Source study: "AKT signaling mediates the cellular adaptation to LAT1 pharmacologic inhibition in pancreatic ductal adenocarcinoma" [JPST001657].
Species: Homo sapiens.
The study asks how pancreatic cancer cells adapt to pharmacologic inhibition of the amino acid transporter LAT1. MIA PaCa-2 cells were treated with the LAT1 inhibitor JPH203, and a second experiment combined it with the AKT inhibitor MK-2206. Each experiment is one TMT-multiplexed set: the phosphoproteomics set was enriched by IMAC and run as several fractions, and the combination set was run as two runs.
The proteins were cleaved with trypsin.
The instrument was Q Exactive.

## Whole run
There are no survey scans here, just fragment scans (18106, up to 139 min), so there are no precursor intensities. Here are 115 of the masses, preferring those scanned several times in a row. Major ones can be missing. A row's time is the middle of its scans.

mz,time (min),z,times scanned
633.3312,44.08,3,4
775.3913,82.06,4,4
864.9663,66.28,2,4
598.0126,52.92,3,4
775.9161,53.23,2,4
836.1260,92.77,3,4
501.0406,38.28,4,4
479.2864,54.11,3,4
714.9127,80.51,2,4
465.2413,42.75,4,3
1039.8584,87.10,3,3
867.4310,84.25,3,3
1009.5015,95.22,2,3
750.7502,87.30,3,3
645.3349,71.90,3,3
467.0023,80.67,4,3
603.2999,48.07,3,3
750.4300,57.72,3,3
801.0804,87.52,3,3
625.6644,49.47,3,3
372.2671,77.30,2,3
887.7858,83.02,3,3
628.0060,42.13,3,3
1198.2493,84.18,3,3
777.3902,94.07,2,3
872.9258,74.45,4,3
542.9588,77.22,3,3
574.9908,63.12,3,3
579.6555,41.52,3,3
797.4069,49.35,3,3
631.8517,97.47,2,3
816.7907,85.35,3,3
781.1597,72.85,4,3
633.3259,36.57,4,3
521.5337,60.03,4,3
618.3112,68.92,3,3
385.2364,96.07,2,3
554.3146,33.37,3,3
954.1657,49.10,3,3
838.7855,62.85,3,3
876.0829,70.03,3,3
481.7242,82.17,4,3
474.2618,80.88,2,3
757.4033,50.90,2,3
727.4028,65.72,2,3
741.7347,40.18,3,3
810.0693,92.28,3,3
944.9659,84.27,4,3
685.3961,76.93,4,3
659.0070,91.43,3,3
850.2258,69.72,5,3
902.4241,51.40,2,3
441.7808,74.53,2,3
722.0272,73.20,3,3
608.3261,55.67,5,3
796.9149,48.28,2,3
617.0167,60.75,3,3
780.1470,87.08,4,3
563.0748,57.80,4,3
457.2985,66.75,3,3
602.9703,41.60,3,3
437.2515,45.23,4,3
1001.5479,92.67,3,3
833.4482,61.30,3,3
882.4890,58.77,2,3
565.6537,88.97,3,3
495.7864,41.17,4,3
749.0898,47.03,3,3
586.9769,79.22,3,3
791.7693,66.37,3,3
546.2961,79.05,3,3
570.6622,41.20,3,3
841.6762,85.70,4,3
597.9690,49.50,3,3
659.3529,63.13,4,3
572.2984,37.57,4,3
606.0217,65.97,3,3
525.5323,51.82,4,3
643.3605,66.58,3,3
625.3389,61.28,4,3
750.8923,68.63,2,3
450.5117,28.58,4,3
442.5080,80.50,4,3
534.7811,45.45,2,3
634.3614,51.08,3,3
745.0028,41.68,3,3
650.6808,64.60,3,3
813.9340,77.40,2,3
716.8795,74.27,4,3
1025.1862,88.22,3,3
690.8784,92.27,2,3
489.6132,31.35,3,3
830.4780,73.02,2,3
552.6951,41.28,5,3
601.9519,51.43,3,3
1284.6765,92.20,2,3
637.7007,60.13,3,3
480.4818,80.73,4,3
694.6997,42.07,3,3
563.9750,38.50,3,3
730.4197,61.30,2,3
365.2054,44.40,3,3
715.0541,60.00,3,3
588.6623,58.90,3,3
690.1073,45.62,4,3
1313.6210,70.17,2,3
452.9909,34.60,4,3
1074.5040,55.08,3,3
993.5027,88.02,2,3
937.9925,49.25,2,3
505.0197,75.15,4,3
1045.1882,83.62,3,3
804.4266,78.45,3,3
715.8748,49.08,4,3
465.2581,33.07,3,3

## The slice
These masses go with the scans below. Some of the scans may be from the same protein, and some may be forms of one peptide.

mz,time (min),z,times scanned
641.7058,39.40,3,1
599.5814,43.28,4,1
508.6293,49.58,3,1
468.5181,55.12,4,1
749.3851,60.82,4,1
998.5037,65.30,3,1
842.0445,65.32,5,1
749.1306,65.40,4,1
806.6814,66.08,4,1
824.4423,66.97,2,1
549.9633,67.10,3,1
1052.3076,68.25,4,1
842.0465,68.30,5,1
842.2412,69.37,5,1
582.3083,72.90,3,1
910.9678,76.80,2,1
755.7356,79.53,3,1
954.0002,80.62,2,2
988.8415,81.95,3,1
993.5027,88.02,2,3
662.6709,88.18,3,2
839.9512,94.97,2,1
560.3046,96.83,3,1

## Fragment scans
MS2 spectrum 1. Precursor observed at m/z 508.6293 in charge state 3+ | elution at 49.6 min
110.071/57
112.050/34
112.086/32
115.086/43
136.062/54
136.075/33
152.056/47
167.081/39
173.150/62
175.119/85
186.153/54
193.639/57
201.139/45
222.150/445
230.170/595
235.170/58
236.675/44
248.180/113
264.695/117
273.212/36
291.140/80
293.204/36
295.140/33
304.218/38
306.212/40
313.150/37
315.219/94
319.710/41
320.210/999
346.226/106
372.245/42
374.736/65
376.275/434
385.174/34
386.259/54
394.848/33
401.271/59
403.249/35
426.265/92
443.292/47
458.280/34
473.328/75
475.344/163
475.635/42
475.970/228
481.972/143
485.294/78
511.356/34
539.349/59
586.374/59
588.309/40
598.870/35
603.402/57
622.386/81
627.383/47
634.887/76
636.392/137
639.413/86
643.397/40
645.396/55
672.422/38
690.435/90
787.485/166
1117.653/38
Assignments: 376.275 (y1 +K[TMT6plex]), 475.344 (y2 +V), 603.402 (y3 +Q), 690.435 (y4 +S), 787.485 (y5 +P), 443.292 (b2 +[TMT6plex]-GR), 222.150 (b2^2+), 586.374 (y3-17), 672.422 (y4-18), 426.265 (b2-17), 539.349 (b3-17), 639.413 (b4-98), 320.210 (b4-98^2+), 475.970 (prec-98^3+), 295.140 (internal-PSQ-18), 313.150 (internal-PSQ), 112.086 (immonium R-17), 230.170 (tag ion)
Candidates, best first:
- [TMT6plex]-GRIT[Phospho]PSQVK[TMT6plex]	confident, 99%
Protein: Vacuolar protein sorting-associated protein 8 homolog (VPS8, Q8N3P4)

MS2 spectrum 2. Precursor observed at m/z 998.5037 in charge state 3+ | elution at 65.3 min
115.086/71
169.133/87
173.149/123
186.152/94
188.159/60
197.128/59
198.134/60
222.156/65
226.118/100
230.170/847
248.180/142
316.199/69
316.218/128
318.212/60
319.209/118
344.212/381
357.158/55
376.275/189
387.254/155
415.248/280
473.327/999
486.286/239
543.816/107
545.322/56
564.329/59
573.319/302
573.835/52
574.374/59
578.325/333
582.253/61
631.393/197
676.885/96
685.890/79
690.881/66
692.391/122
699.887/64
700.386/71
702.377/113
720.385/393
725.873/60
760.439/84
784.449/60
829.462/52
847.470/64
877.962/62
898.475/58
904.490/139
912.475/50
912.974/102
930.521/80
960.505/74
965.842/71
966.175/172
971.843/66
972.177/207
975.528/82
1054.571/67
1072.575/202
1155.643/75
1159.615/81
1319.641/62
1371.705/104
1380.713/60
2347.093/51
Assignments: 376.275 (y1 +K[TMT6plex]), 473.327 (y2 +P), 574.374 (y3 +T), 631.393 (y4 +G), 316.199 (y4^2+), 760.439 (y5 +E), 847.470 (y6 +S), 904.490 (y7 +G), 975.528 (y8 +A), 1072.575 (y9 +P), 1159.615 (y10 +S), 1319.641 (y11 +C[Carbamidomethyl]), 344.212 (b1 +[TMT6plex]-N), 415.248 (b2 +A), 486.286 (b3 +A), 573.319 (b4 +S), 720.385 (b5 +F), 930.521 (b7 +PL), 543.816 (b8^2+ +R), 829.462 (y6-18), 1054.571 (y9-18), 702.377 (b5-18), 1155.643 (b9-98), 578.325 (b9-98^2+), 690.881 (b11-98^2+), 912.475 (b15-98^2+), 316.218 (a1), 387.254 (a2), 545.322 (a4), 692.391 (a5), 965.842 (prec-98^3+), 169.133 (internal-PV-28), 197.128 (internal-PV), 226.118 (internal-PQ), 357.158 (internal-PVC[Carbamidomethyl]), 230.170 (tag ion), 912.974 (b15-98^2+ 13C), 966.175 (prec-98^3+ 13C)
Candidates, best first:
- [TMT6plex]-NAASFPLRS[Phospho]PQPVC[Carbamidomethyl]SPAGSEGTPK[TMT6plex]	confident, 99%
Protein: Nipped-B-like protein (NIPBL, Q6KC79)

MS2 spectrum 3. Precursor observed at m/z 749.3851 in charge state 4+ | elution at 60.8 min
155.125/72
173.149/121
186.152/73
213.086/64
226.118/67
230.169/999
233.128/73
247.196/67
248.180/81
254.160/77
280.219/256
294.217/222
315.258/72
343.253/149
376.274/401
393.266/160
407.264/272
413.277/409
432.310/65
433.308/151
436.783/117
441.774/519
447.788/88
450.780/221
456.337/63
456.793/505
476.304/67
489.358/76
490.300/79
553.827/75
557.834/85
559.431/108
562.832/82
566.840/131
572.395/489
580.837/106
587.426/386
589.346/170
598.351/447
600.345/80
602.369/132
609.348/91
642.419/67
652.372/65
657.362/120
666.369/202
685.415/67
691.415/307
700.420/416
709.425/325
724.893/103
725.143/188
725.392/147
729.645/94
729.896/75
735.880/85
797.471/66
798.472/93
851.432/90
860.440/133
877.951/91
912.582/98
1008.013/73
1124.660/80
Assignments: 376.274 (y1 +K[TMT6plex]), 572.395 (y3 +PV), 413.277 (y5^2+ +PR), 912.582 (y6 +S), 456.793 (y6^2+), 1124.660 (y8 +PD), 562.832 (y8^2+), 598.351 (y9^2+ +A), 735.880 (y11^2+ +C[Carbamidomethyl]D), 877.951 (y14^2+ +GNL), 1008.013 (y16^2+ +PY), 587.426 (b1 +[TMT6plex]-K[TMT6plex]), 294.217 (b1^2+), 407.264 (b3^2+ +PE), 447.788 (y6-18^2+), 553.827 (y8-18^2+), 589.346 (y9-18^2+), 441.774 (b4-98^2+), 490.300 (b5-98^2+), 600.345 (b7-98^2+), 657.362 (b8-98^2+), 851.432 (b11-98^2+), 559.431 (a1), 724.893 (prec-98^4+), 213.086 (internal-PD), 254.160 (internal-PR), 230.169 (tag ion), 725.143 (prec-98^4+ 13C), 725.392 (prec-98^4+ 13C2)
Candidates, best first:
- [TMT6plex]-K[TMT6plex]PES[Phospho]PYGNLC[Carbamidomethyl]DAPDSPRPVK[TMT6plex]	fairly confident, 90%
Protein: A-kinase anchor protein 11 (AKAP11, Q9UKA4)

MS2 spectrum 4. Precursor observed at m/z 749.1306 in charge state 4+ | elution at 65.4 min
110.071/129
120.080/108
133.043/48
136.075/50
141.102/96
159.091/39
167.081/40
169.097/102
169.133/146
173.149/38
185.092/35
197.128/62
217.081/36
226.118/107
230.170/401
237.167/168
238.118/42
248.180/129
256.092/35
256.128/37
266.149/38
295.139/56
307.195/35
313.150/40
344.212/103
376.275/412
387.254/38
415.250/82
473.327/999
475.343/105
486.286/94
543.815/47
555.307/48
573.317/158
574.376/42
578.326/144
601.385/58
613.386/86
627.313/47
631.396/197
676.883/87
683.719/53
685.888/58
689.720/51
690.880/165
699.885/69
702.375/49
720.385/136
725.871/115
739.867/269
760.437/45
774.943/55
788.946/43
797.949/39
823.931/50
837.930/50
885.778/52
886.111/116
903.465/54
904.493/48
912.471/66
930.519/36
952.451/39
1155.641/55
Same neutral mass as scan 2, in a different charge state and at about the same time. The peaks in common include scan 2's b7, b8^2+, y1, y2, y3, y4, y5 and y7.
Assignments: 376.275 (y1 +K[TMT6plex]), 473.327 (y2 +P), 237.167 (y2^2+), 574.376 (y3 +T), 631.396 (y4 +G), 760.437 (y5 +E), 904.493 (y7 +GS), 344.212 (b1 +[TMT6plex]-N), 415.250 (b2 +A), 486.286 (b3 +A), 573.317 (b4 +S), 720.385 (b5 +F), 930.519 (b7 +PL), 543.815 (b8^2+ +R), 627.313 (b9^2+ +S[Phospho]), 739.867 (b11^2+ +PQ), 837.930 (b13^2+ +PV), 613.386 (y4-18), 307.195 (y4-18^2+), 555.307 (b4-18), 702.375 (b5-18), 1155.641 (b9-98), 578.326 (b9-98^2+), 690.880 (b11-98^2+), 788.946 (b13-98^2+), 912.471 (b15-98^2+), 952.451 (b15-18^2+), 387.254 (a2), 141.102 (internal-PA-28), 167.081 (internal-SP-18), 169.097 (internal-PA), 169.133 (internal-PV-28), 185.092 (internal-SP), 197.128 (internal-PV), 217.081 (internal-SE), 226.118 (internal-PQ), 238.118 (internal-SPA-18), 256.128 (internal-SPA), 313.150 (internal-SPAG), 120.080 (immonium F), 133.043 (immonium C(cam)), 230.170 (tag ion)
Candidates, best first:
- [TMT6plex]-NAASFPLRS[Phospho]PQPVC[Carbamidomethyl]SPAGSEGTPK[TMT6plex]	confident, 99%
Protein: Nipped-B-like protein (NIPBL, Q6KC79)

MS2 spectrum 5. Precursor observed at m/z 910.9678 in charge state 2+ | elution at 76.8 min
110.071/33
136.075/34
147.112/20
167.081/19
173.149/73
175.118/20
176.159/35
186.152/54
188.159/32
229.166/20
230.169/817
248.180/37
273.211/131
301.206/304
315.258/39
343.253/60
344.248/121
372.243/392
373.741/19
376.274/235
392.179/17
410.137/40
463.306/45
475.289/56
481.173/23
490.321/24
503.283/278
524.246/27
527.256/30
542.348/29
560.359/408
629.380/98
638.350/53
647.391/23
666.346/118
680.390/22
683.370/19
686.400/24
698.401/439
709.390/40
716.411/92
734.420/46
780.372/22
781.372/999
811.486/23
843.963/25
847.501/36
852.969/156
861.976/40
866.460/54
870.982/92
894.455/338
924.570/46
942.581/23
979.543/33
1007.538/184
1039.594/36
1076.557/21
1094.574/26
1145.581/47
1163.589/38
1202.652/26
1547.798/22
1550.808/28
Assignments: 376.274 (y1 +K[TMT6plex]), 463.306 (y2 +S), 560.359 (y3 +P), 301.206 (b1 +[TMT6plex]-A), 372.243 (b2 +A), 503.283 (b3 +M), 666.346 (b4 +Y), 781.372 (b5 +D), 894.455 (b6 +I), 1007.538 (b7 +I), 1094.574 (b8 +S), 542.348 (y3-18), 629.380 (y4-98), 716.411 (y5-98), 942.581 (y7-98), 1076.557 (b8-18), 1163.589 (b9-98), 273.211 (a1), 344.248 (a2), 475.289 (a3), 638.350 (a4), 866.460 (a6), 979.543 (a7), 861.976 (prec-98^2+), 392.179 (internal-YDI), 410.137 (internal-MYD), 481.173 (internal-AMYD), 136.075 (immonium Y), 230.169 (tag ion)
Candidates, best first:
- [TMT6plex]-AAMYDIISS[Phospho]PSK[TMT6plex]	fairly confident, 85%
- [TMT6plex]-AAMYDIIS[Phospho]SPSK[TMT6plex]	doubtful, 10%
The site of the modification is ambiguous.
Protein: Nipped-B-like protein (NIPBL, Q6KC79)

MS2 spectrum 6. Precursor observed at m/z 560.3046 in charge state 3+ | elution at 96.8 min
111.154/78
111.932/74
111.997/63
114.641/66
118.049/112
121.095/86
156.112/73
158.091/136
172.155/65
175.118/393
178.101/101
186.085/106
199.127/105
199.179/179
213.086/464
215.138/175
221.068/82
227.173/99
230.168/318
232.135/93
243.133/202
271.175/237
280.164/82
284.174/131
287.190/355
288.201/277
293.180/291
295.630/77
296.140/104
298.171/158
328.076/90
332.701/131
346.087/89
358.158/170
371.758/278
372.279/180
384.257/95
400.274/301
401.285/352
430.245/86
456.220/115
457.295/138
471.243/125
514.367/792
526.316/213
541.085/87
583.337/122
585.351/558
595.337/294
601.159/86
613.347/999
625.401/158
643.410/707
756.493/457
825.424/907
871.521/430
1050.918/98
Assignments: 175.118 (y1 +R), 288.201 (y2 +L), 401.285 (y3 +L), 514.367 (y4 +L), 643.410 (y5 +E), 756.493 (y6 +L), 871.521 (y7 +D), 287.190 (b1 +[TMT6plex]-G), 400.274 (b2 +L), 457.295 (b3 +G), 158.091 (y1-17), 271.175 (y2-17), 384.257 (y3-17), 625.401 (y5-18), 526.316 (b4-98), 613.347 (b5-98), 825.424 (b7-98), 372.279 (a2), 199.179 (internal-LL-28), 213.086 (internal-PD), 215.138 (internal-LE-28), 227.173 (internal-LL), 243.133 (internal-LE), 358.158 (internal-DLE), 471.243 (internal-DLEL), 230.168 (tag ion)
Candidates, best first:
- [TMT6plex]-GLGS[Phospho]SPDLELLLR	tentative, 50%
- [TMT6plex]-GLGSS[Phospho]PDLELLLR	tentative, 45%
The site of the modification is ambiguous.
Protein: Solute carrier family 35 member C2 (SLC35C2, Q9NQQ7)

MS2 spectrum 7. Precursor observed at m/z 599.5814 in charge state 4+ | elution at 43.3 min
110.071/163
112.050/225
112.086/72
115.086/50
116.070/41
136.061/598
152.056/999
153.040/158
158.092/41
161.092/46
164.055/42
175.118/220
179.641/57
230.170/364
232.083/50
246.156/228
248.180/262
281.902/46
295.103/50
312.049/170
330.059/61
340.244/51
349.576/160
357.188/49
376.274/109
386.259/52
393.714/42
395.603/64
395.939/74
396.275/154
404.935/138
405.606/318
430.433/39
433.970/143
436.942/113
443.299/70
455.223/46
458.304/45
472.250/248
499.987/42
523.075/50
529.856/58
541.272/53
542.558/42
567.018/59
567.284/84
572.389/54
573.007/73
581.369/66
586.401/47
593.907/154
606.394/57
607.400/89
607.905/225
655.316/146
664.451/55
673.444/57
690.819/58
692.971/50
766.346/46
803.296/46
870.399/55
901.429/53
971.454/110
Assignments: none made
Candidates, best first: unknown

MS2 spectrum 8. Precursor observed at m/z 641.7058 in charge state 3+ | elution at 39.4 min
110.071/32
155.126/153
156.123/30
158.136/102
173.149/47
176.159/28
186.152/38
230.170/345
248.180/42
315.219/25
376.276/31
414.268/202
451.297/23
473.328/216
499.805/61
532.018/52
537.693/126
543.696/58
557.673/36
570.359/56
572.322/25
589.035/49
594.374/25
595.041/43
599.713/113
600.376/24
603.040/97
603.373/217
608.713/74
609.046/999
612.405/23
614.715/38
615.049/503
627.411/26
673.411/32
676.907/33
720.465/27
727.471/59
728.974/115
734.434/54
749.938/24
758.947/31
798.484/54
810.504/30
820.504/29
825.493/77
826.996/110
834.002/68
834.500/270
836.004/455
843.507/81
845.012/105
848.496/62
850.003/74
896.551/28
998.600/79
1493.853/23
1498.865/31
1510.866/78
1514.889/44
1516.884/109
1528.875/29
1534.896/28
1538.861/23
Assignments: 376.276 (y1 +K[TMT6plex]), 473.328 (y2 +P), 315.219 (y3^2+ +R), 414.268 (y5^2+ +PT), 572.322 (b3 +[Acetyl]-GDK[TMT6plex]), 612.405 (y3-17), 810.504 (y5-17), 896.551 (y6-98), 627.411 (y7-98^2+), 998.600 (b5-98), 499.805 (b5-98^2+), 676.907 (b8-98^2+), 609.046 (prec-98^3+), 230.170 (tag ion)
Candidates, best first:
- [Acetyl]-GDK[TMT6plex]K[TMT6plex]S[Phospho]PTRPK[TMT6plex]	confident, 99%
Protein: RING1 and YY1-binding protein (RYBP, Q8N488) (or a close relative)

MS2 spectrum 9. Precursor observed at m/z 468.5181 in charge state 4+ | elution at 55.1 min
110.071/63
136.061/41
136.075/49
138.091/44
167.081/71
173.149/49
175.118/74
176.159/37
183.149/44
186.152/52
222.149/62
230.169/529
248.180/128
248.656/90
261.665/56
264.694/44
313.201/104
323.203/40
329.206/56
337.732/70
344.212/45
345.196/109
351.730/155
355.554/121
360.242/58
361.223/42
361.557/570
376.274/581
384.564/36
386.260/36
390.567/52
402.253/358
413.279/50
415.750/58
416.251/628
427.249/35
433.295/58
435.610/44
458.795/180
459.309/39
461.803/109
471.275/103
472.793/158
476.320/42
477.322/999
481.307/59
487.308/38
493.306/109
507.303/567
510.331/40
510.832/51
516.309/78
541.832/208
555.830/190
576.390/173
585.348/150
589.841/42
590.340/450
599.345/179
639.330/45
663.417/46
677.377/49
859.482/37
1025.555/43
Assignments: 376.274 (y1 +K[TMT6plex]), 477.322 (y2 +T), 576.390 (y3 +V), 663.417 (y4 +S), 345.196 (b1 +[TMT6plex]-D), 351.730 (b2^2+ +K[TMT6plex]), 416.251 (b3^2+ +E), 472.793 (b4^2+ +I), 459.309 (y2-18), 507.303 (b5-98^2+), 555.830 (b6-98^2+), 599.345 (b7-98^2+), 639.330 (b7-18^2+), 487.308 (internal-K[TMT6plex]E), 230.169 (tag ion)
Candidates, best first:
- [TMT6plex]-DK[TMT6plex]EIS[Phospho]PSVTK[TMT6plex]	confident, 99%
Protein: RING1 and YY1-binding protein (RYBP, Q8N488)

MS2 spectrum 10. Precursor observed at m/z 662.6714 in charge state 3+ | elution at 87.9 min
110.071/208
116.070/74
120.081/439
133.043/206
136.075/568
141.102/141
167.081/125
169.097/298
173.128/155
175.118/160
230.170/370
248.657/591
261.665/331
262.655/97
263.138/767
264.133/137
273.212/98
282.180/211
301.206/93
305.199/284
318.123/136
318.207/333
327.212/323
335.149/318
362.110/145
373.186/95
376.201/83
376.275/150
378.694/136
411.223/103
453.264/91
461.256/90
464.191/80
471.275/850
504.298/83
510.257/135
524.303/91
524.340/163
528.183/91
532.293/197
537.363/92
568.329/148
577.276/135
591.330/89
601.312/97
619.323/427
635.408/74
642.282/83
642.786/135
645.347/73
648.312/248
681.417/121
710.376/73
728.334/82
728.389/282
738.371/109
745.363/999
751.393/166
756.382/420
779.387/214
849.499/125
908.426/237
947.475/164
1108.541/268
Assignments: 175.118 (y1 +R), 335.149 (y2 +C[Carbamidomethyl]), 464.191 (y3 +E), 577.276 (y4 +L), 648.312 (y5 +A), 745.363 (y6 +P), 373.186 (y6^2+), 908.426 (y7 +Y), 1108.541 (y9 +SL), 301.206 (b1 +[TMT6plex]-A), 779.387 (b5), 318.123 (y2-17), 728.334 (y6-17), 471.275 (b3-98), 568.329 (b4-98), 681.417 (b5-98), 947.475 (b7-18), 273.212 (a1), 751.393 (a5), 282.180 (internal-PAL), 411.223 (internal-PALE), 133.043 (immonium C(cam)), 136.075 (immonium Y), 230.170 (tag ion)
Candidates, best first:
- [TMT6plex]-ATS[Phospho]PLVSLYPALEC[Carbamidomethyl]R	fairly confident, 85%
- [TMT6plex]-AT[Phospho]SPLVSLYPALEC[Carbamidomethyl]R	doubtful, 15%
The site of the modification is ambiguous.
Protein: OTU domain-containing protein 5 (OTUD5, Q96G74)

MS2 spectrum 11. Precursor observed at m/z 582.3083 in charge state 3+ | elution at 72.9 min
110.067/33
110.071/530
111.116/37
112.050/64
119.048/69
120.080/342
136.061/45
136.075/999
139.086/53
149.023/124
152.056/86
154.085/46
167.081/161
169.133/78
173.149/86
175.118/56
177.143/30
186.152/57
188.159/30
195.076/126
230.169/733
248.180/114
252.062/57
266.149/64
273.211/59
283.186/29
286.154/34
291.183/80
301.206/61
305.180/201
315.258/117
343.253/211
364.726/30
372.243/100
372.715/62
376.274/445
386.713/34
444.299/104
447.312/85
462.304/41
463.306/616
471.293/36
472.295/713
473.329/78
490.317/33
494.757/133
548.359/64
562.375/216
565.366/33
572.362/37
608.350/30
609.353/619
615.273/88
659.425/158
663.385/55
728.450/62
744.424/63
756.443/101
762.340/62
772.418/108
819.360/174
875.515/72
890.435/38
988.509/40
Assignments: 376.274 (y1 +K[TMT6plex]), 463.306 (y2 +S), 562.375 (y3 +V), 659.425 (y4 +P), 343.253 (b1 +[TMT6plex]-I), 472.295 (b2 +E), 609.353 (b3 +H), 305.180 (b3^2+), 772.418 (b4 +Y), 386.713 (b4^2+), 728.450 (y5-98), 364.726 (y5-98^2+), 875.515 (y6-98), 988.509 (b6-98), 494.757 (b6-98^2+), 315.258 (a1), 444.299 (a2), 744.424 (a4), 110.071 (immonium H), 120.080 (immonium F), 136.075 (immonium Y), 230.169 (tag ion)
Candidates, best first:
- [TMT6plex]-IEHYFS[Phospho]PVSK[TMT6plex]	confident, 99%
Protein: Serine protease FAM111A (FAM111A, Q96PZ2)

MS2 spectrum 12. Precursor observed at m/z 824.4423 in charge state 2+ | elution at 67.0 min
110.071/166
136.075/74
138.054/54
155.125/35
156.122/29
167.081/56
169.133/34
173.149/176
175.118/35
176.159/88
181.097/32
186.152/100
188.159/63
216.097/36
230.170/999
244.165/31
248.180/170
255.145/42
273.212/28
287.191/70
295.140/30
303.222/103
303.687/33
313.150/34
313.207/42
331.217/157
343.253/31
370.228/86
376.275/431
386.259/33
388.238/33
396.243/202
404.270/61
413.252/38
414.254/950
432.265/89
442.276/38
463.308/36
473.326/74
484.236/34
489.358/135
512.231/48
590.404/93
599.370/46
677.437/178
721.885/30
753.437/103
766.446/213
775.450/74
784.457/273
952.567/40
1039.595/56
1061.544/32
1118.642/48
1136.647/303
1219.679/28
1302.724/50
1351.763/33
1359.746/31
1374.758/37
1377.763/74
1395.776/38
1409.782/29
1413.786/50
Assignments: 376.275 (y1 +K[TMT6plex]), 489.358 (y2 +L), 590.404 (y3 +T), 677.437 (y4 +S), 952.567 (y6 +QF), 1039.595 (y7 +S), 1136.647 (y8 +P), 331.217 (b1 +[TMT6plex]-T), 512.231 (b2 +T[Phospho]), 1118.642 (y8-18), 1219.679 (y9-98), 414.254 (b2-98), 1061.544 (b8-98), 303.222 (a1), 484.236 (a2), 775.450 (prec-98^2+), 295.140 (internal-PSQ-18), 313.150 (internal-PSQ), 230.170 (tag ion)
Candidates, best first:
- [TMT6plex]-TT[Phospho]PSQFSTLK[TMT6plex]	confident, 98%
Protein: Nipped-B-like protein (NIPBL, Q6KC79)

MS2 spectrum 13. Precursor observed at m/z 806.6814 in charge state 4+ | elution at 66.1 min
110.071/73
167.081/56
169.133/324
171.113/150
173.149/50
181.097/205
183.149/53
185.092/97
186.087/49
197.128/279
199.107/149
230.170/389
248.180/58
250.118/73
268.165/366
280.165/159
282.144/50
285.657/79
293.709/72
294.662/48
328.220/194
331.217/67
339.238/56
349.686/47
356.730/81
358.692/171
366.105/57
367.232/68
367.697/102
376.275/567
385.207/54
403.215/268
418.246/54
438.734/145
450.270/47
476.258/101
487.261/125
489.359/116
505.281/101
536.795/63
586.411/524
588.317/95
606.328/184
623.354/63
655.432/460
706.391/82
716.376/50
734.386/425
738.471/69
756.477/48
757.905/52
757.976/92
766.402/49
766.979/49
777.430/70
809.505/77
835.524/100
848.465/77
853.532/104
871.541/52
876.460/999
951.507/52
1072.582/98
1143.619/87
Assignments: 376.275 (y1 +K[TMT6plex]), 489.359 (y2 +I), 586.411 (y3 +P), 293.709 (y3^2+), 951.507 (y6 +PTS[Phospho]), 476.258 (y6^2+), 331.217 (b1 +[TMT6plex]-T), 418.246 (b2 +S), 505.281 (b3 +S), 606.328 (b4 +T), 734.386 (b5 +Q), 876.460 (b7 +AA), 1072.582 (b9 +PV), 1143.619 (b10 +A), 655.432 (y4-98), 328.220 (y4-98^2+), 756.477 (y5-98), 853.532 (y6-98), 588.317 (b4-18), 716.376 (b5-18), 706.391 (a5), 848.465 (a7), 169.133 (internal-PV-28), 171.113 (internal-VA), 181.097 (internal-TP-18), 186.087 (internal-GQ), 197.128 (internal-PV), 199.107 (internal-TP), 268.165 (internal-APV), 366.105 (internal-PTS[Phospho]), 367.232 (internal-PVAV), 385.207 (internal-PTVS), 230.170 (tag ion)
Candidates, best first:
- [TMT6plex]-TSSTQAAPVAVTTPTVSSGQATPTS[Phospho]PIK[TMT6plex]	confident, 99%
Protein: Protein phosphatase 1 regulatory subunit 12A (PPP1R12A, O14974)

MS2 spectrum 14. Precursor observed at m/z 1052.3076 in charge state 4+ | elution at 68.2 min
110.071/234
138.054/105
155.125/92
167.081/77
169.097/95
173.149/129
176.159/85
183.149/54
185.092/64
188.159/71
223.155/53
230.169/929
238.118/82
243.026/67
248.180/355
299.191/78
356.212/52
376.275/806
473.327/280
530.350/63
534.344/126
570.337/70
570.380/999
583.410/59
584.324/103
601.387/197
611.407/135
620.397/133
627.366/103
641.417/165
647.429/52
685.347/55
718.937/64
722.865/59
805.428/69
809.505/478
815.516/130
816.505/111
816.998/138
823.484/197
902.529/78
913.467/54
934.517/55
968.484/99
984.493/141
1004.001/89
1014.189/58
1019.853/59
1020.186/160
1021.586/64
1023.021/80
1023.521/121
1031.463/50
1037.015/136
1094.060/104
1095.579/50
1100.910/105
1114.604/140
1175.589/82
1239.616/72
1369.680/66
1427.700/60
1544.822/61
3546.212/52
Assignments: 376.275 (y1 +K[TMT6plex]), 473.327 (y2 +P), 570.380 (y3 +P), 641.417 (y4 +A), 809.505 (y6 +PA), 1021.586 (y8 +PD), 356.212 (b2-98), 584.324 (b4-98), 984.493 (b7-98), 1369.680 (b11-98), 685.347 (b11-98^2+), 968.484 (b17-98^2+), 1037.015 (b18-98^2+), 169.097 (internal-PA), 611.407 (internal-PVGK[TMT6plex]), 627.366 (internal-GK[TMT6plex]PD), 823.484 (internal-PVGK[TMT6plex]PD), 110.071 (immonium H), 230.169 (tag ion)
Candidates, best first:
- [TMT6plex]-GS[Phospho]IDREDGSLQGPIGNQHIYQPVGK[TMT6plex]PDPAAPPK[TMT6plex]	fairly confident, 90%
Protein: Focal adhesion kinase 1 (PTK2, Q05397)

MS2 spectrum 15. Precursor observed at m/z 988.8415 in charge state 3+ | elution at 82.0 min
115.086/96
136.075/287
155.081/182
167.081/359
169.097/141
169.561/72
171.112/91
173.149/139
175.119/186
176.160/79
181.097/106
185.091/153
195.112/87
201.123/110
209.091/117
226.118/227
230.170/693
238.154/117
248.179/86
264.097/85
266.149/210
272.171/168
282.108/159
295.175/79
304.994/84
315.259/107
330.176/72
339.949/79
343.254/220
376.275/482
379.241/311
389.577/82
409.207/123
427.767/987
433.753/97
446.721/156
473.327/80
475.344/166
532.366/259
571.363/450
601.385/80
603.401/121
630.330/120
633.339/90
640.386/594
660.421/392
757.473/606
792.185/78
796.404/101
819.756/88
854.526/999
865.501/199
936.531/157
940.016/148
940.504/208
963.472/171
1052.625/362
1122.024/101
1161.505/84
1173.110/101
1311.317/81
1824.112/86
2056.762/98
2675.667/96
Assignments: 376.275 (y1 +K[TMT6plex]), 475.344 (y2 +V), 532.366 (y3 +G), 603.401 (y4 +A), 660.421 (y5 +G), 757.473 (y6 +P), 379.241 (y6^2+), 854.526 (y7 +P), 427.767 (y7^2+), 1052.625 (y9 +PT), 343.254 (b1 +[TMT6plex]-L), 571.363 (b3 +LD), 963.472 (b7), 640.386 (b4-98), 865.501 (b7-98), 936.531 (b8-98), 315.259 (a1), 155.081 (internal-PG), 167.081 (internal-PS-18), 185.091 (internal-PS), 195.112 (internal-PP), 226.118 (internal-PGA), 136.075 (immonium Y), 230.170 (tag ion)
Candidates, best first:
- [TMT6plex]-LLDS[Phospho]PGAATEYSDPSVPTPPGAGVK[TMT6plex]	confident, 99%
Protein: Chromodomain-helicase-DNA-binding protein 9 (CHD9, Q3L8U1)

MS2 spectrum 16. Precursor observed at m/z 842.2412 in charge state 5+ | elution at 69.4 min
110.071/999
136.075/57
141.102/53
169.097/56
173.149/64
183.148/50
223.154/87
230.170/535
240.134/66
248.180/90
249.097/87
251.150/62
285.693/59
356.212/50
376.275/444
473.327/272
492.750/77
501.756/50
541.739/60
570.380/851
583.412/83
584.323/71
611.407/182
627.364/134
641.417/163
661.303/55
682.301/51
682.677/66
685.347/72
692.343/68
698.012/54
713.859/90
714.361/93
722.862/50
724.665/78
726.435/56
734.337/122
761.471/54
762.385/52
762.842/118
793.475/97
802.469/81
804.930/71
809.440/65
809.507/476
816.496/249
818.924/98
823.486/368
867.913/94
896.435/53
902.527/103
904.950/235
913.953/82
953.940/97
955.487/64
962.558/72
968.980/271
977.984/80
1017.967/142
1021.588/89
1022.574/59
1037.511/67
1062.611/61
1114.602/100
Relative to scan 14, the neutral mass is about 0.97 Da heavier. Recurring here: scan 14's y1, y2, y3, y4, y6 and y8.
Assignments: 376.275 (y1 +K[TMT6plex]), 473.327 (y2 +P), 570.380 (y3 +P), 285.693 (y3^2+), 641.417 (y4 +A), 809.507 (y6 +PA), 1021.588 (y8 +PD), 816.496 (y12^2+), 682.301 (b4), 541.739 (b7^2+ +RED), 734.337 (b11^2+), 762.842 (b12^2+ +G), 867.913 (b14^2+ +PI), 953.940 (b16^2+ +GN[Deamidated]), 1017.967 (b17^2+ +Q), 724.665 (b18^3+ +H), 356.212 (b2-98), 584.323 (b4-98), 492.750 (b7-98^2+), 661.303 (b10-18^2+), 685.347 (b11-98^2+), 713.859 (b12-98^2+), 762.385 (b13-98^2+), 818.924 (b14-98^2+), 904.950 (b16-98^2+), 968.980 (b17-98^2+), 1037.511 (b18-98^2+), 141.102 (internal-PA-28), 169.097 (internal-PA), 223.154 (internal-HI-28), 240.134 (internal-PAA), 251.150 (internal-HI), 611.407 (internal-PVGK[TMT6plex]), 627.364 (internal-GK[TMT6plex]PD), 823.486 (internal-PVGK[TMT6plex]PD), 110.071 (immonium H), 136.075 (immonium Y), 230.170 (tag ion), 714.361 (b12-98^2+ 13C)
Candidates, best first:
- [TMT6plex]-GS[Phospho]IDREDGSLQGPIGN[Deamidated]QHIYQPVGK[TMT6plex]PDPAAPPK[TMT6plex]	fairly confident, 90%
Protein: Focal adhesion kinase 1 (PTK2, Q05397)

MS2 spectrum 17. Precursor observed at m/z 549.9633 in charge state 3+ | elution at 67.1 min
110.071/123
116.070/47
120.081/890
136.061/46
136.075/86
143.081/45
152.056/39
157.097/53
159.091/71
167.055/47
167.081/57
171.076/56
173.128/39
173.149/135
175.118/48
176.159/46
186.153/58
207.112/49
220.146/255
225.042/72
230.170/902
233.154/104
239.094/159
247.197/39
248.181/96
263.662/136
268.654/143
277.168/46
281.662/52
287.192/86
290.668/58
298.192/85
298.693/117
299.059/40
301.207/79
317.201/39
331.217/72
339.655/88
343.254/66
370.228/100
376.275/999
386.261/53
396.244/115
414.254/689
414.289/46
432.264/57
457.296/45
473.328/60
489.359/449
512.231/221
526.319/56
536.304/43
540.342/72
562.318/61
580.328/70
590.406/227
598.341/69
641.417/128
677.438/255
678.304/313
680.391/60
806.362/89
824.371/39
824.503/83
Same neutral mass as scan 12, in a different charge state and at about the same time. Recurring here: scan 12's b1, b2, y1, y2, y3 and y4.
Assignments: 376.275 (y1 +K[TMT6plex]), 489.359 (y2 +L), 590.406 (y3 +T), 677.438 (y4 +S), 824.503 (y5 +F), 331.217 (b1 +[TMT6plex]-T), 512.231 (b2 +T[Phospho]), 824.371 (b5 +PSQ), 287.192 (y3-17^2+), 414.254 (b2-98), 598.341 (b4-98), 678.304 (b4-18), 806.362 (b5-18), 120.081 (immonium F), 230.170 (tag ion)
Candidates, best first:
- [TMT6plex]-TT[Phospho]PSQFSTLK[TMT6plex]	confident, 98%
Protein: Nipped-B-like protein (NIPBL, Q6KC79)

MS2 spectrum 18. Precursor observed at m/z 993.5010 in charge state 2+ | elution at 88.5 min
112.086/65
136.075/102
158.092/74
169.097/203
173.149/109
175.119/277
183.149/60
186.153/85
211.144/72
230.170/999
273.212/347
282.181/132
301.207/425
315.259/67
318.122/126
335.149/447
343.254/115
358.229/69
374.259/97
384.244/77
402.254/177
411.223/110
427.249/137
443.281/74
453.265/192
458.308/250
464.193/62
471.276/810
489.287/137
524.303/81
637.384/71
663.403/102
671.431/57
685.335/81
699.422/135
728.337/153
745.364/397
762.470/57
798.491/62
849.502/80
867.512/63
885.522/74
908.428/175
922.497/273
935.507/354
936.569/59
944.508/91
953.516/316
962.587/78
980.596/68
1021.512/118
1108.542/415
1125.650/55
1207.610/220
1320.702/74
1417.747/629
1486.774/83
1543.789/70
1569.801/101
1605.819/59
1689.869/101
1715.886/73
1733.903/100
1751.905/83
The same neutral mass as scan 10, in a different charge state. Recurring here: scan 10's b1, y1, y2, y3, y6, y7 and y9.
Assignments: 175.119 (y1 +R), 335.149 (y2 +C[Carbamidomethyl]), 464.193 (y3 +E), 745.364 (y6 +PAL), 908.428 (y7 +Y), 1021.512 (y8 +L), 1108.542 (y9 +S), 1207.610 (y10 +V), 1320.702 (y11 +L), 1417.747 (y12 +P), 301.207 (b1 +[TMT6plex]-A), 402.254 (b2 +T), 158.092 (y1-17), 318.122 (y2-17), 728.337 (y6-17), 1486.774 (y13-98), 384.244 (b2-18), 471.276 (b3-98), 867.512 (b7-98), 980.596 (b8-98), 273.212 (a1), 374.259 (a2), 944.508 (prec-98^2+), 169.097 (internal-PA), 183.149 (internal-PL-28), 211.144 (internal-PL), 282.181 (internal-PAL), 411.223 (internal-PALE), 112.086 (immonium R-17), 136.075 (immonium Y), 230.170 (tag ion)
Candidates, best first:
- [TMT6plex]-ATS[Phospho]PLVSLYPALEC[Carbamidomethyl]R	fairly confident, 95%
Protein: OTU domain-containing protein 5 (OTUD5, Q96G74)

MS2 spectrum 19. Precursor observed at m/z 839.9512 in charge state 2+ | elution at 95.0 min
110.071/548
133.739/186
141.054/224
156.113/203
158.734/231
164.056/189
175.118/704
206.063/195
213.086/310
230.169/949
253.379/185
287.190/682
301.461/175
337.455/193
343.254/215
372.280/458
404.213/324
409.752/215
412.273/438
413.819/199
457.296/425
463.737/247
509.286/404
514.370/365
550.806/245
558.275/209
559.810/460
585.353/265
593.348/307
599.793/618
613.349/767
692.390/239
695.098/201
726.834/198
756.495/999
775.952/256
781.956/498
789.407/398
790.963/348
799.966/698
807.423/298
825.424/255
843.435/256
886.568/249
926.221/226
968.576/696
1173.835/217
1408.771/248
Assignments: 175.118 (y1 +R), 514.370 (y4 +LLL), 756.495 (y6 +LE), 968.576 (y8 +PD), 287.190 (b1 +[TMT6plex]-G), 457.296 (b3 +LG), 613.349 (b5-98), 825.424 (b7-98), 372.280 (a2), 790.963 (prec-98^2+), 230.169 (tag ion)
Candidates, best first:
- [TMT6plex]-GLGSS[Phospho]PDLELLLR	fairly confident, 85%
- [TMT6plex]-GLGS[Phospho]SPDLELLLR	doubtful, 15%
The site of the modification is ambiguous.
Protein: Solute carrier family 35 member C2 (SLC35C2, Q9NQQ7)

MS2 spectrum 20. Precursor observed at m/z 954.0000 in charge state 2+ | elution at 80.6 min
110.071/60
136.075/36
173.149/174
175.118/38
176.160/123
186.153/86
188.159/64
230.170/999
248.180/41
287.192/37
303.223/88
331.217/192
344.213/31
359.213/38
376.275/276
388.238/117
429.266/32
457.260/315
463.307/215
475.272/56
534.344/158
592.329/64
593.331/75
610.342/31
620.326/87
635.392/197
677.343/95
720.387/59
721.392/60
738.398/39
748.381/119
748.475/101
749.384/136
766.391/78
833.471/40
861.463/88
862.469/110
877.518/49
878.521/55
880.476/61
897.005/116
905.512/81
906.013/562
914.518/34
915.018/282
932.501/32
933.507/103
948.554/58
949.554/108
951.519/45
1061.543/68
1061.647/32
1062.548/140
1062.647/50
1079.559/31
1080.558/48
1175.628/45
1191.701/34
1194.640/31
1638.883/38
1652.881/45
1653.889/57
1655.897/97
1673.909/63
Assignments: 376.275 (y1 +K[TMT6plex]), 463.307 (y2 +S), 534.344 (y3 +A), 635.392 (y4 +T), 748.475 (y5 +I), 877.518 (y6 +E), 948.554 (y7 +A), 1061.647 (y8 +L), 331.217 (b1 +[TMT6plex]-T), 388.238 (b2 +G), 457.260 (b3-98), 620.326 (b4-98), 677.343 (b5-98), 748.381 (b6-98), 861.463 (b7-98), 932.501 (b8-98), 1061.543 (b9-98), 303.223 (a1), 136.075 (immonium Y), 230.170 (tag ion), 878.521 (y6 13C)
Candidates, best first:
- [TMT6plex]-TGS[Phospho]YGALAEITASK[TMT6plex]	confident, 99%
Protein: Protein phosphatase 1 regulatory subunit 12A (PPP1R12A, O14974)

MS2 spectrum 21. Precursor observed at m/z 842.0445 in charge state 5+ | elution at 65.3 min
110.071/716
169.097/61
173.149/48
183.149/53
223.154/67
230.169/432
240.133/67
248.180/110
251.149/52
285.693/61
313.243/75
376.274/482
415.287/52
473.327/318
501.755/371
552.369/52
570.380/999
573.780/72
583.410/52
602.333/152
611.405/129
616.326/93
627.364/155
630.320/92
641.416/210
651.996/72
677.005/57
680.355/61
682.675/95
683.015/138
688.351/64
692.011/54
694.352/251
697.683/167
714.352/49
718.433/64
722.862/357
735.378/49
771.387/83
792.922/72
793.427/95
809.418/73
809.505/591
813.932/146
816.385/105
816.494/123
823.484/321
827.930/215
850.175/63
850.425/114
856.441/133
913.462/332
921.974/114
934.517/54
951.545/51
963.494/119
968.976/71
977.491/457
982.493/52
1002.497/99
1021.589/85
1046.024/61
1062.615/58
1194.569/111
The same neutral mass as scan 14, in a different charge state, but 3 min earlier. A modification may sit on another residue here, which would move the fragments between the two sites. The peaks in common include that scan's y1, y2, y3, y4, y6 and y8.
Assignments: 376.274 (y1 +K[TMT6plex]), 473.327 (y2 +P), 570.380 (y3 +P), 285.693 (y3^2+), 641.416 (y4 +A), 809.505 (y6 +PA), 1021.589 (y8 +PD), 718.433 (y10^2+ +GK[TMT6plex]), 816.494 (y12^2+ +PV), 602.333 (b4), 1002.497 (b7 +RED), 501.755 (b7^2+), 573.780 (b9^2+ +GS), 630.320 (b10^2+ +L), 694.352 (b11^2+ +Q), 722.862 (b12^2+ +G), 771.387 (b13^2+ +P), 827.930 (b14^2+ +I), 856.441 (b15^2+ +G), 913.462 (b16^2+ +N), 977.491 (b17^2+ +Q), 1046.024 (b18^2+ +H), 697.683 (b18^3+), 735.378 (b19^3+ +I), 816.385 (b20^3+ +Y[Phospho]), 552.369 (y3-18), 714.352 (b12-17^2+), 968.976 (b17-17^2+), 169.097 (internal-PA), 223.154 (internal-HI-28), 240.133 (internal-PAA), 251.149 (internal-HI), 415.287 (internal-GK[TMT6plex]), 611.405 (internal-PVGK[TMT6plex]), 627.364 (internal-GK[TMT6plex]PD), 823.484 (internal-PVGK[TMT6plex]PD), 110.071 (immonium H), 230.169 (tag ion)
Candidates, best first:
- [TMT6plex]-GSIDREDGSLQGPIGNQHIY[Phospho]QPVGK[TMT6plex]PDPAAPPK[TMT6plex]	confident, 99%
Protein: Focal adhesion kinase 1 (PTK2, Q05397)

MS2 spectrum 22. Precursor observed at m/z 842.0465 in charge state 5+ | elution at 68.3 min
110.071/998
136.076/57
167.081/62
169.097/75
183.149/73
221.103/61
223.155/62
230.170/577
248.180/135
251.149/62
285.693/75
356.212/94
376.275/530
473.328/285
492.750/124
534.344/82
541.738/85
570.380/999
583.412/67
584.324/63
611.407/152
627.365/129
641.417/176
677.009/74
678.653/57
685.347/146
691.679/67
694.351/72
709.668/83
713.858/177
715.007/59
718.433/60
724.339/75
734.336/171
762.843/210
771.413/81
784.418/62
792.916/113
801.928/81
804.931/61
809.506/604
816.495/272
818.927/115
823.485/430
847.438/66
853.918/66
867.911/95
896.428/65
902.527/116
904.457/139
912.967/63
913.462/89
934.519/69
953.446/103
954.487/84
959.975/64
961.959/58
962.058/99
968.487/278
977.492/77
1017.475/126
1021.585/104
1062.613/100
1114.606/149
The same neutral mass as scan 14, in a different charge state and at about the same time. The peaks in common include scan 14's y1, y2, y3, y4, y6 and y8.
Assignments: 376.275 (y1 +K[TMT6plex]), 473.328 (y2 +P), 570.380 (y3 +P), 285.693 (y3^2+), 641.417 (y4 +A), 809.506 (y6 +PA), 1021.585 (y8 +PD), 718.433 (y10^2+ +GK[TMT6plex]), 816.495 (y12^2+ +PV), 962.058 (y14^2+ +YQ), 541.738 (b7^2+), 734.336 (b11^2+), 762.843 (b12^2+ +G), 867.911 (b14^2+ +PI), 896.428 (b15^2+ +G), 953.446 (b16^2+ +N), 1017.475 (b17^2+ +Q), 724.339 (b18^3+ +H), 356.212 (b2-98), 584.324 (b4-98), 492.750 (b7-98^2+), 685.347 (b11-98^2+), 713.858 (b12-98^2+), 818.927 (b14-98^2+), 847.438 (b15-98^2+), 904.457 (b16-98^2+), 968.487 (b17-98^2+), 169.097 (internal-PA), 223.155 (internal-HI-28), 251.149 (internal-HI), 611.407 (internal-PVGK[TMT6plex]), 627.365 (internal-GK[TMT6plex]PD), 823.485 (internal-PVGK[TMT6plex]PD), 110.071 (immonium H), 136.076 (immonium Y), 230.170 (tag ion)
Candidates, best first:
- [TMT6plex]-GS[Phospho]IDREDGSLQGPIGNQHIYQPVGK[TMT6plex]PDPAAPPK[TMT6plex]	confident, 99%
Protein: Focal adhesion kinase 1 (PTK2, Q05397)

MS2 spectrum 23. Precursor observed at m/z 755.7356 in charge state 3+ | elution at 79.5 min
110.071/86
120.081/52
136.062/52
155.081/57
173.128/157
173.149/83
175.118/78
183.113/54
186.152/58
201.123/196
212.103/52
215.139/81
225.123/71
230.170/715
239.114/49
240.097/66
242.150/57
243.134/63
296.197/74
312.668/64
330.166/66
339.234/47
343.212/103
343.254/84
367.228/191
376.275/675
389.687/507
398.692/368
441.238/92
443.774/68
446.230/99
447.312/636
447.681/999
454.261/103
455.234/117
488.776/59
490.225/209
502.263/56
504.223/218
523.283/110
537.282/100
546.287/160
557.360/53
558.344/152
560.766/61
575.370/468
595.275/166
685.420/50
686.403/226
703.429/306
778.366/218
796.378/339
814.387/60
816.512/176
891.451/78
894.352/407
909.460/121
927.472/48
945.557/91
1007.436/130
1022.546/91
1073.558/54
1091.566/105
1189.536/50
Assignments: 376.275 (y1 +K[TMT6plex]), 447.312 (y2 +A), 575.370 (y3 +Q), 703.429 (y4 +Q), 816.512 (y5 +L), 945.557 (y6 +E), 367.228 (b1 +[TMT6plex]-H), 454.261 (b2 +S), 894.352 (b6), 447.681 (b6^2+), 1007.436 (b7 +L), 504.223 (b7^2+), 560.766 (b8^2+ +L), 557.360 (y3-18), 558.344 (y3-17), 685.420 (y4-18), 686.403 (y4-17), 523.283 (b3-98), 312.668 (b4-98^2+), 796.378 (b6-98), 398.692 (b6-98^2+), 909.460 (b7-98), 455.234 (b7-98^2+), 1022.546 (b8-98), 1189.536 (b9-18), 595.275 (b9-18^2+), 339.234 (a1), 173.128 (internal-LS-28), 183.113 (internal-LS-18), 201.123 (internal-LS), 215.139 (internal-LE-28), 225.123 (internal-LE-18), 242.150 (internal-LQ), 243.134 (internal-LE), 330.166 (internal-SLE), 110.071 (immonium H), 230.170 (tag ion)
Candidates, best first:
- [TMT6plex]-HSS[Phospho]TGDLLSLELQQAK[TMT6plex]	tentative, 60%
- [TMT6plex]-HSST[Phospho]GDLLSLELQQAK[TMT6plex]	doubtful, 35%
The site of the modification is ambiguous.
Protein: Roquin-2 (RC3H2, Q9HBD1)

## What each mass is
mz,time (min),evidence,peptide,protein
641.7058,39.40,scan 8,[Acetyl]-GDK[TMT6plex]K[TMT6plex]S[Phospho]PTRPK[TMT6plex],RYBP (or a close relative)
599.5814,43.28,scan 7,no label,-
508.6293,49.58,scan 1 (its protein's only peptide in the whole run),[TMT6plex]-GRIT[Phospho]PSQVK[TMT6plex],VPS8 (rests on one peptide)
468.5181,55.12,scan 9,[TMT6plex]-DK[TMT6plex]EIS[Phospho]PSVTK[TMT6plex],RYBP
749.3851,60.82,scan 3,[TMT6plex]-K[TMT6plex]PES[Phospho]PYGNLC[Carbamidomethyl]DAPDSPRPVK[TMT6plex],AKAP11
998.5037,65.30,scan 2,[TMT6plex]-NAASFPLRS[Phospho]PQPVC[Carbamidomethyl]SPAGSEGTPK[TMT6plex],NIPBL
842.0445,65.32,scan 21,[TMT6plex]-GSIDREDGSLQGPIGNQHIY[Phospho]QPVGK[TMT6plex]PDPAAPPK[TMT6plex],PTK2
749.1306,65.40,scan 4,[TMT6plex]-NAASFPLRS[Phospho]PQPVC[Carbamidomethyl]SPAGSEGTPK[TMT6plex],NIPBL
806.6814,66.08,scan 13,[TMT6plex]-TSSTQAAPVAVTTPTVSSGQATPTS[Phospho]PIK[TMT6plex],PPP1R12A
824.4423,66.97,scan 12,[TMT6plex]-TT[Phospho]PSQFSTLK[TMT6plex],NIPBL
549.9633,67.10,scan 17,[TMT6plex]-TT[Phospho]PSQFSTLK[TMT6plex],NIPBL
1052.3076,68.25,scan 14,[TMT6plex]-GS[Phospho]IDREDGSLQGPIGNQHIYQPVGK[TMT6plex]PDPAAPPK[TMT6plex],PTK2
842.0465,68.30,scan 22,[TMT6plex]-GS[Phospho]IDREDGSLQGPIGNQHIYQPVGK[TMT6plex]PDPAAPPK[TMT6plex],PTK2
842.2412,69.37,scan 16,[TMT6plex]-GS[Phospho]IDREDGSLQGPIGN[Deamidated]QHIYQPVGK[TMT6plex]PDPAAPPK[TMT6plex],PTK2
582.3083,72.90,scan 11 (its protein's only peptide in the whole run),[TMT6plex]-IEHYFS[Phospho]PVSK[TMT6plex],FAM111A (rests on one peptide)
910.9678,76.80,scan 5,[TMT6plex]-AAMYDIISS[Phospho]PSK[TMT6plex] (site uncertain),NIPBL
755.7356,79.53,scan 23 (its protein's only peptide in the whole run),[TMT6plex]-HSS[Phospho]TGDLLSLELQQAK[TMT6plex] (site uncertain),RC3H2 (rests on one peptide)
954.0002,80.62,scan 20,[TMT6plex]-TGS[Phospho]YGALAEITASK[TMT6plex],PPP1R12A
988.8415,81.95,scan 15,[TMT6plex]-LLDS[Phospho]PGAATEYSDPSVPTPPGAGVK[TMT6plex],CHD9
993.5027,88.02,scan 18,[TMT6plex]-ATS[Phospho]PLVSLYPALEC[Carbamidomethyl]R,OTUD5
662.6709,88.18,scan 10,[TMT6plex]-ATS[Phospho]PLVSLYPALEC[Carbamidomethyl]R (site uncertain),OTUD5
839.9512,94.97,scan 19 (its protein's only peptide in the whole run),[TMT6plex]-GLGSS[Phospho]PDLELLLR (site uncertain),SLC35C2 (rests on one peptide)
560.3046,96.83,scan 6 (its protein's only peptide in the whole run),[TMT6plex]-GLGS[Phospho]SPDLELLLR (site uncertain),SLC35C2 (rests on one peptide)

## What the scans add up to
- Scans 2, 4, 5, 12 and 17: 3 peptides of Nipped-B-like protein (NIPBL, Q6KC79). These scans cover residues 266-289, 342-353 and 1733-1742 of its 2804 residues.
- Scans 8 and 9: 2 peptides of RING1 and YY1-binding protein (RYBP, Q8N488). These scans cover residues 4-13 and 95-104 of its 228 residues. 1 of the peptides could also come from a close relative.
- Scans 13 and 20: 2 peptides of Protein phosphatase 1 regulatory subunit 12A (PPP1R12A, O14974). These scans cover residues 385-412 and 443-456 of its 1030 residues.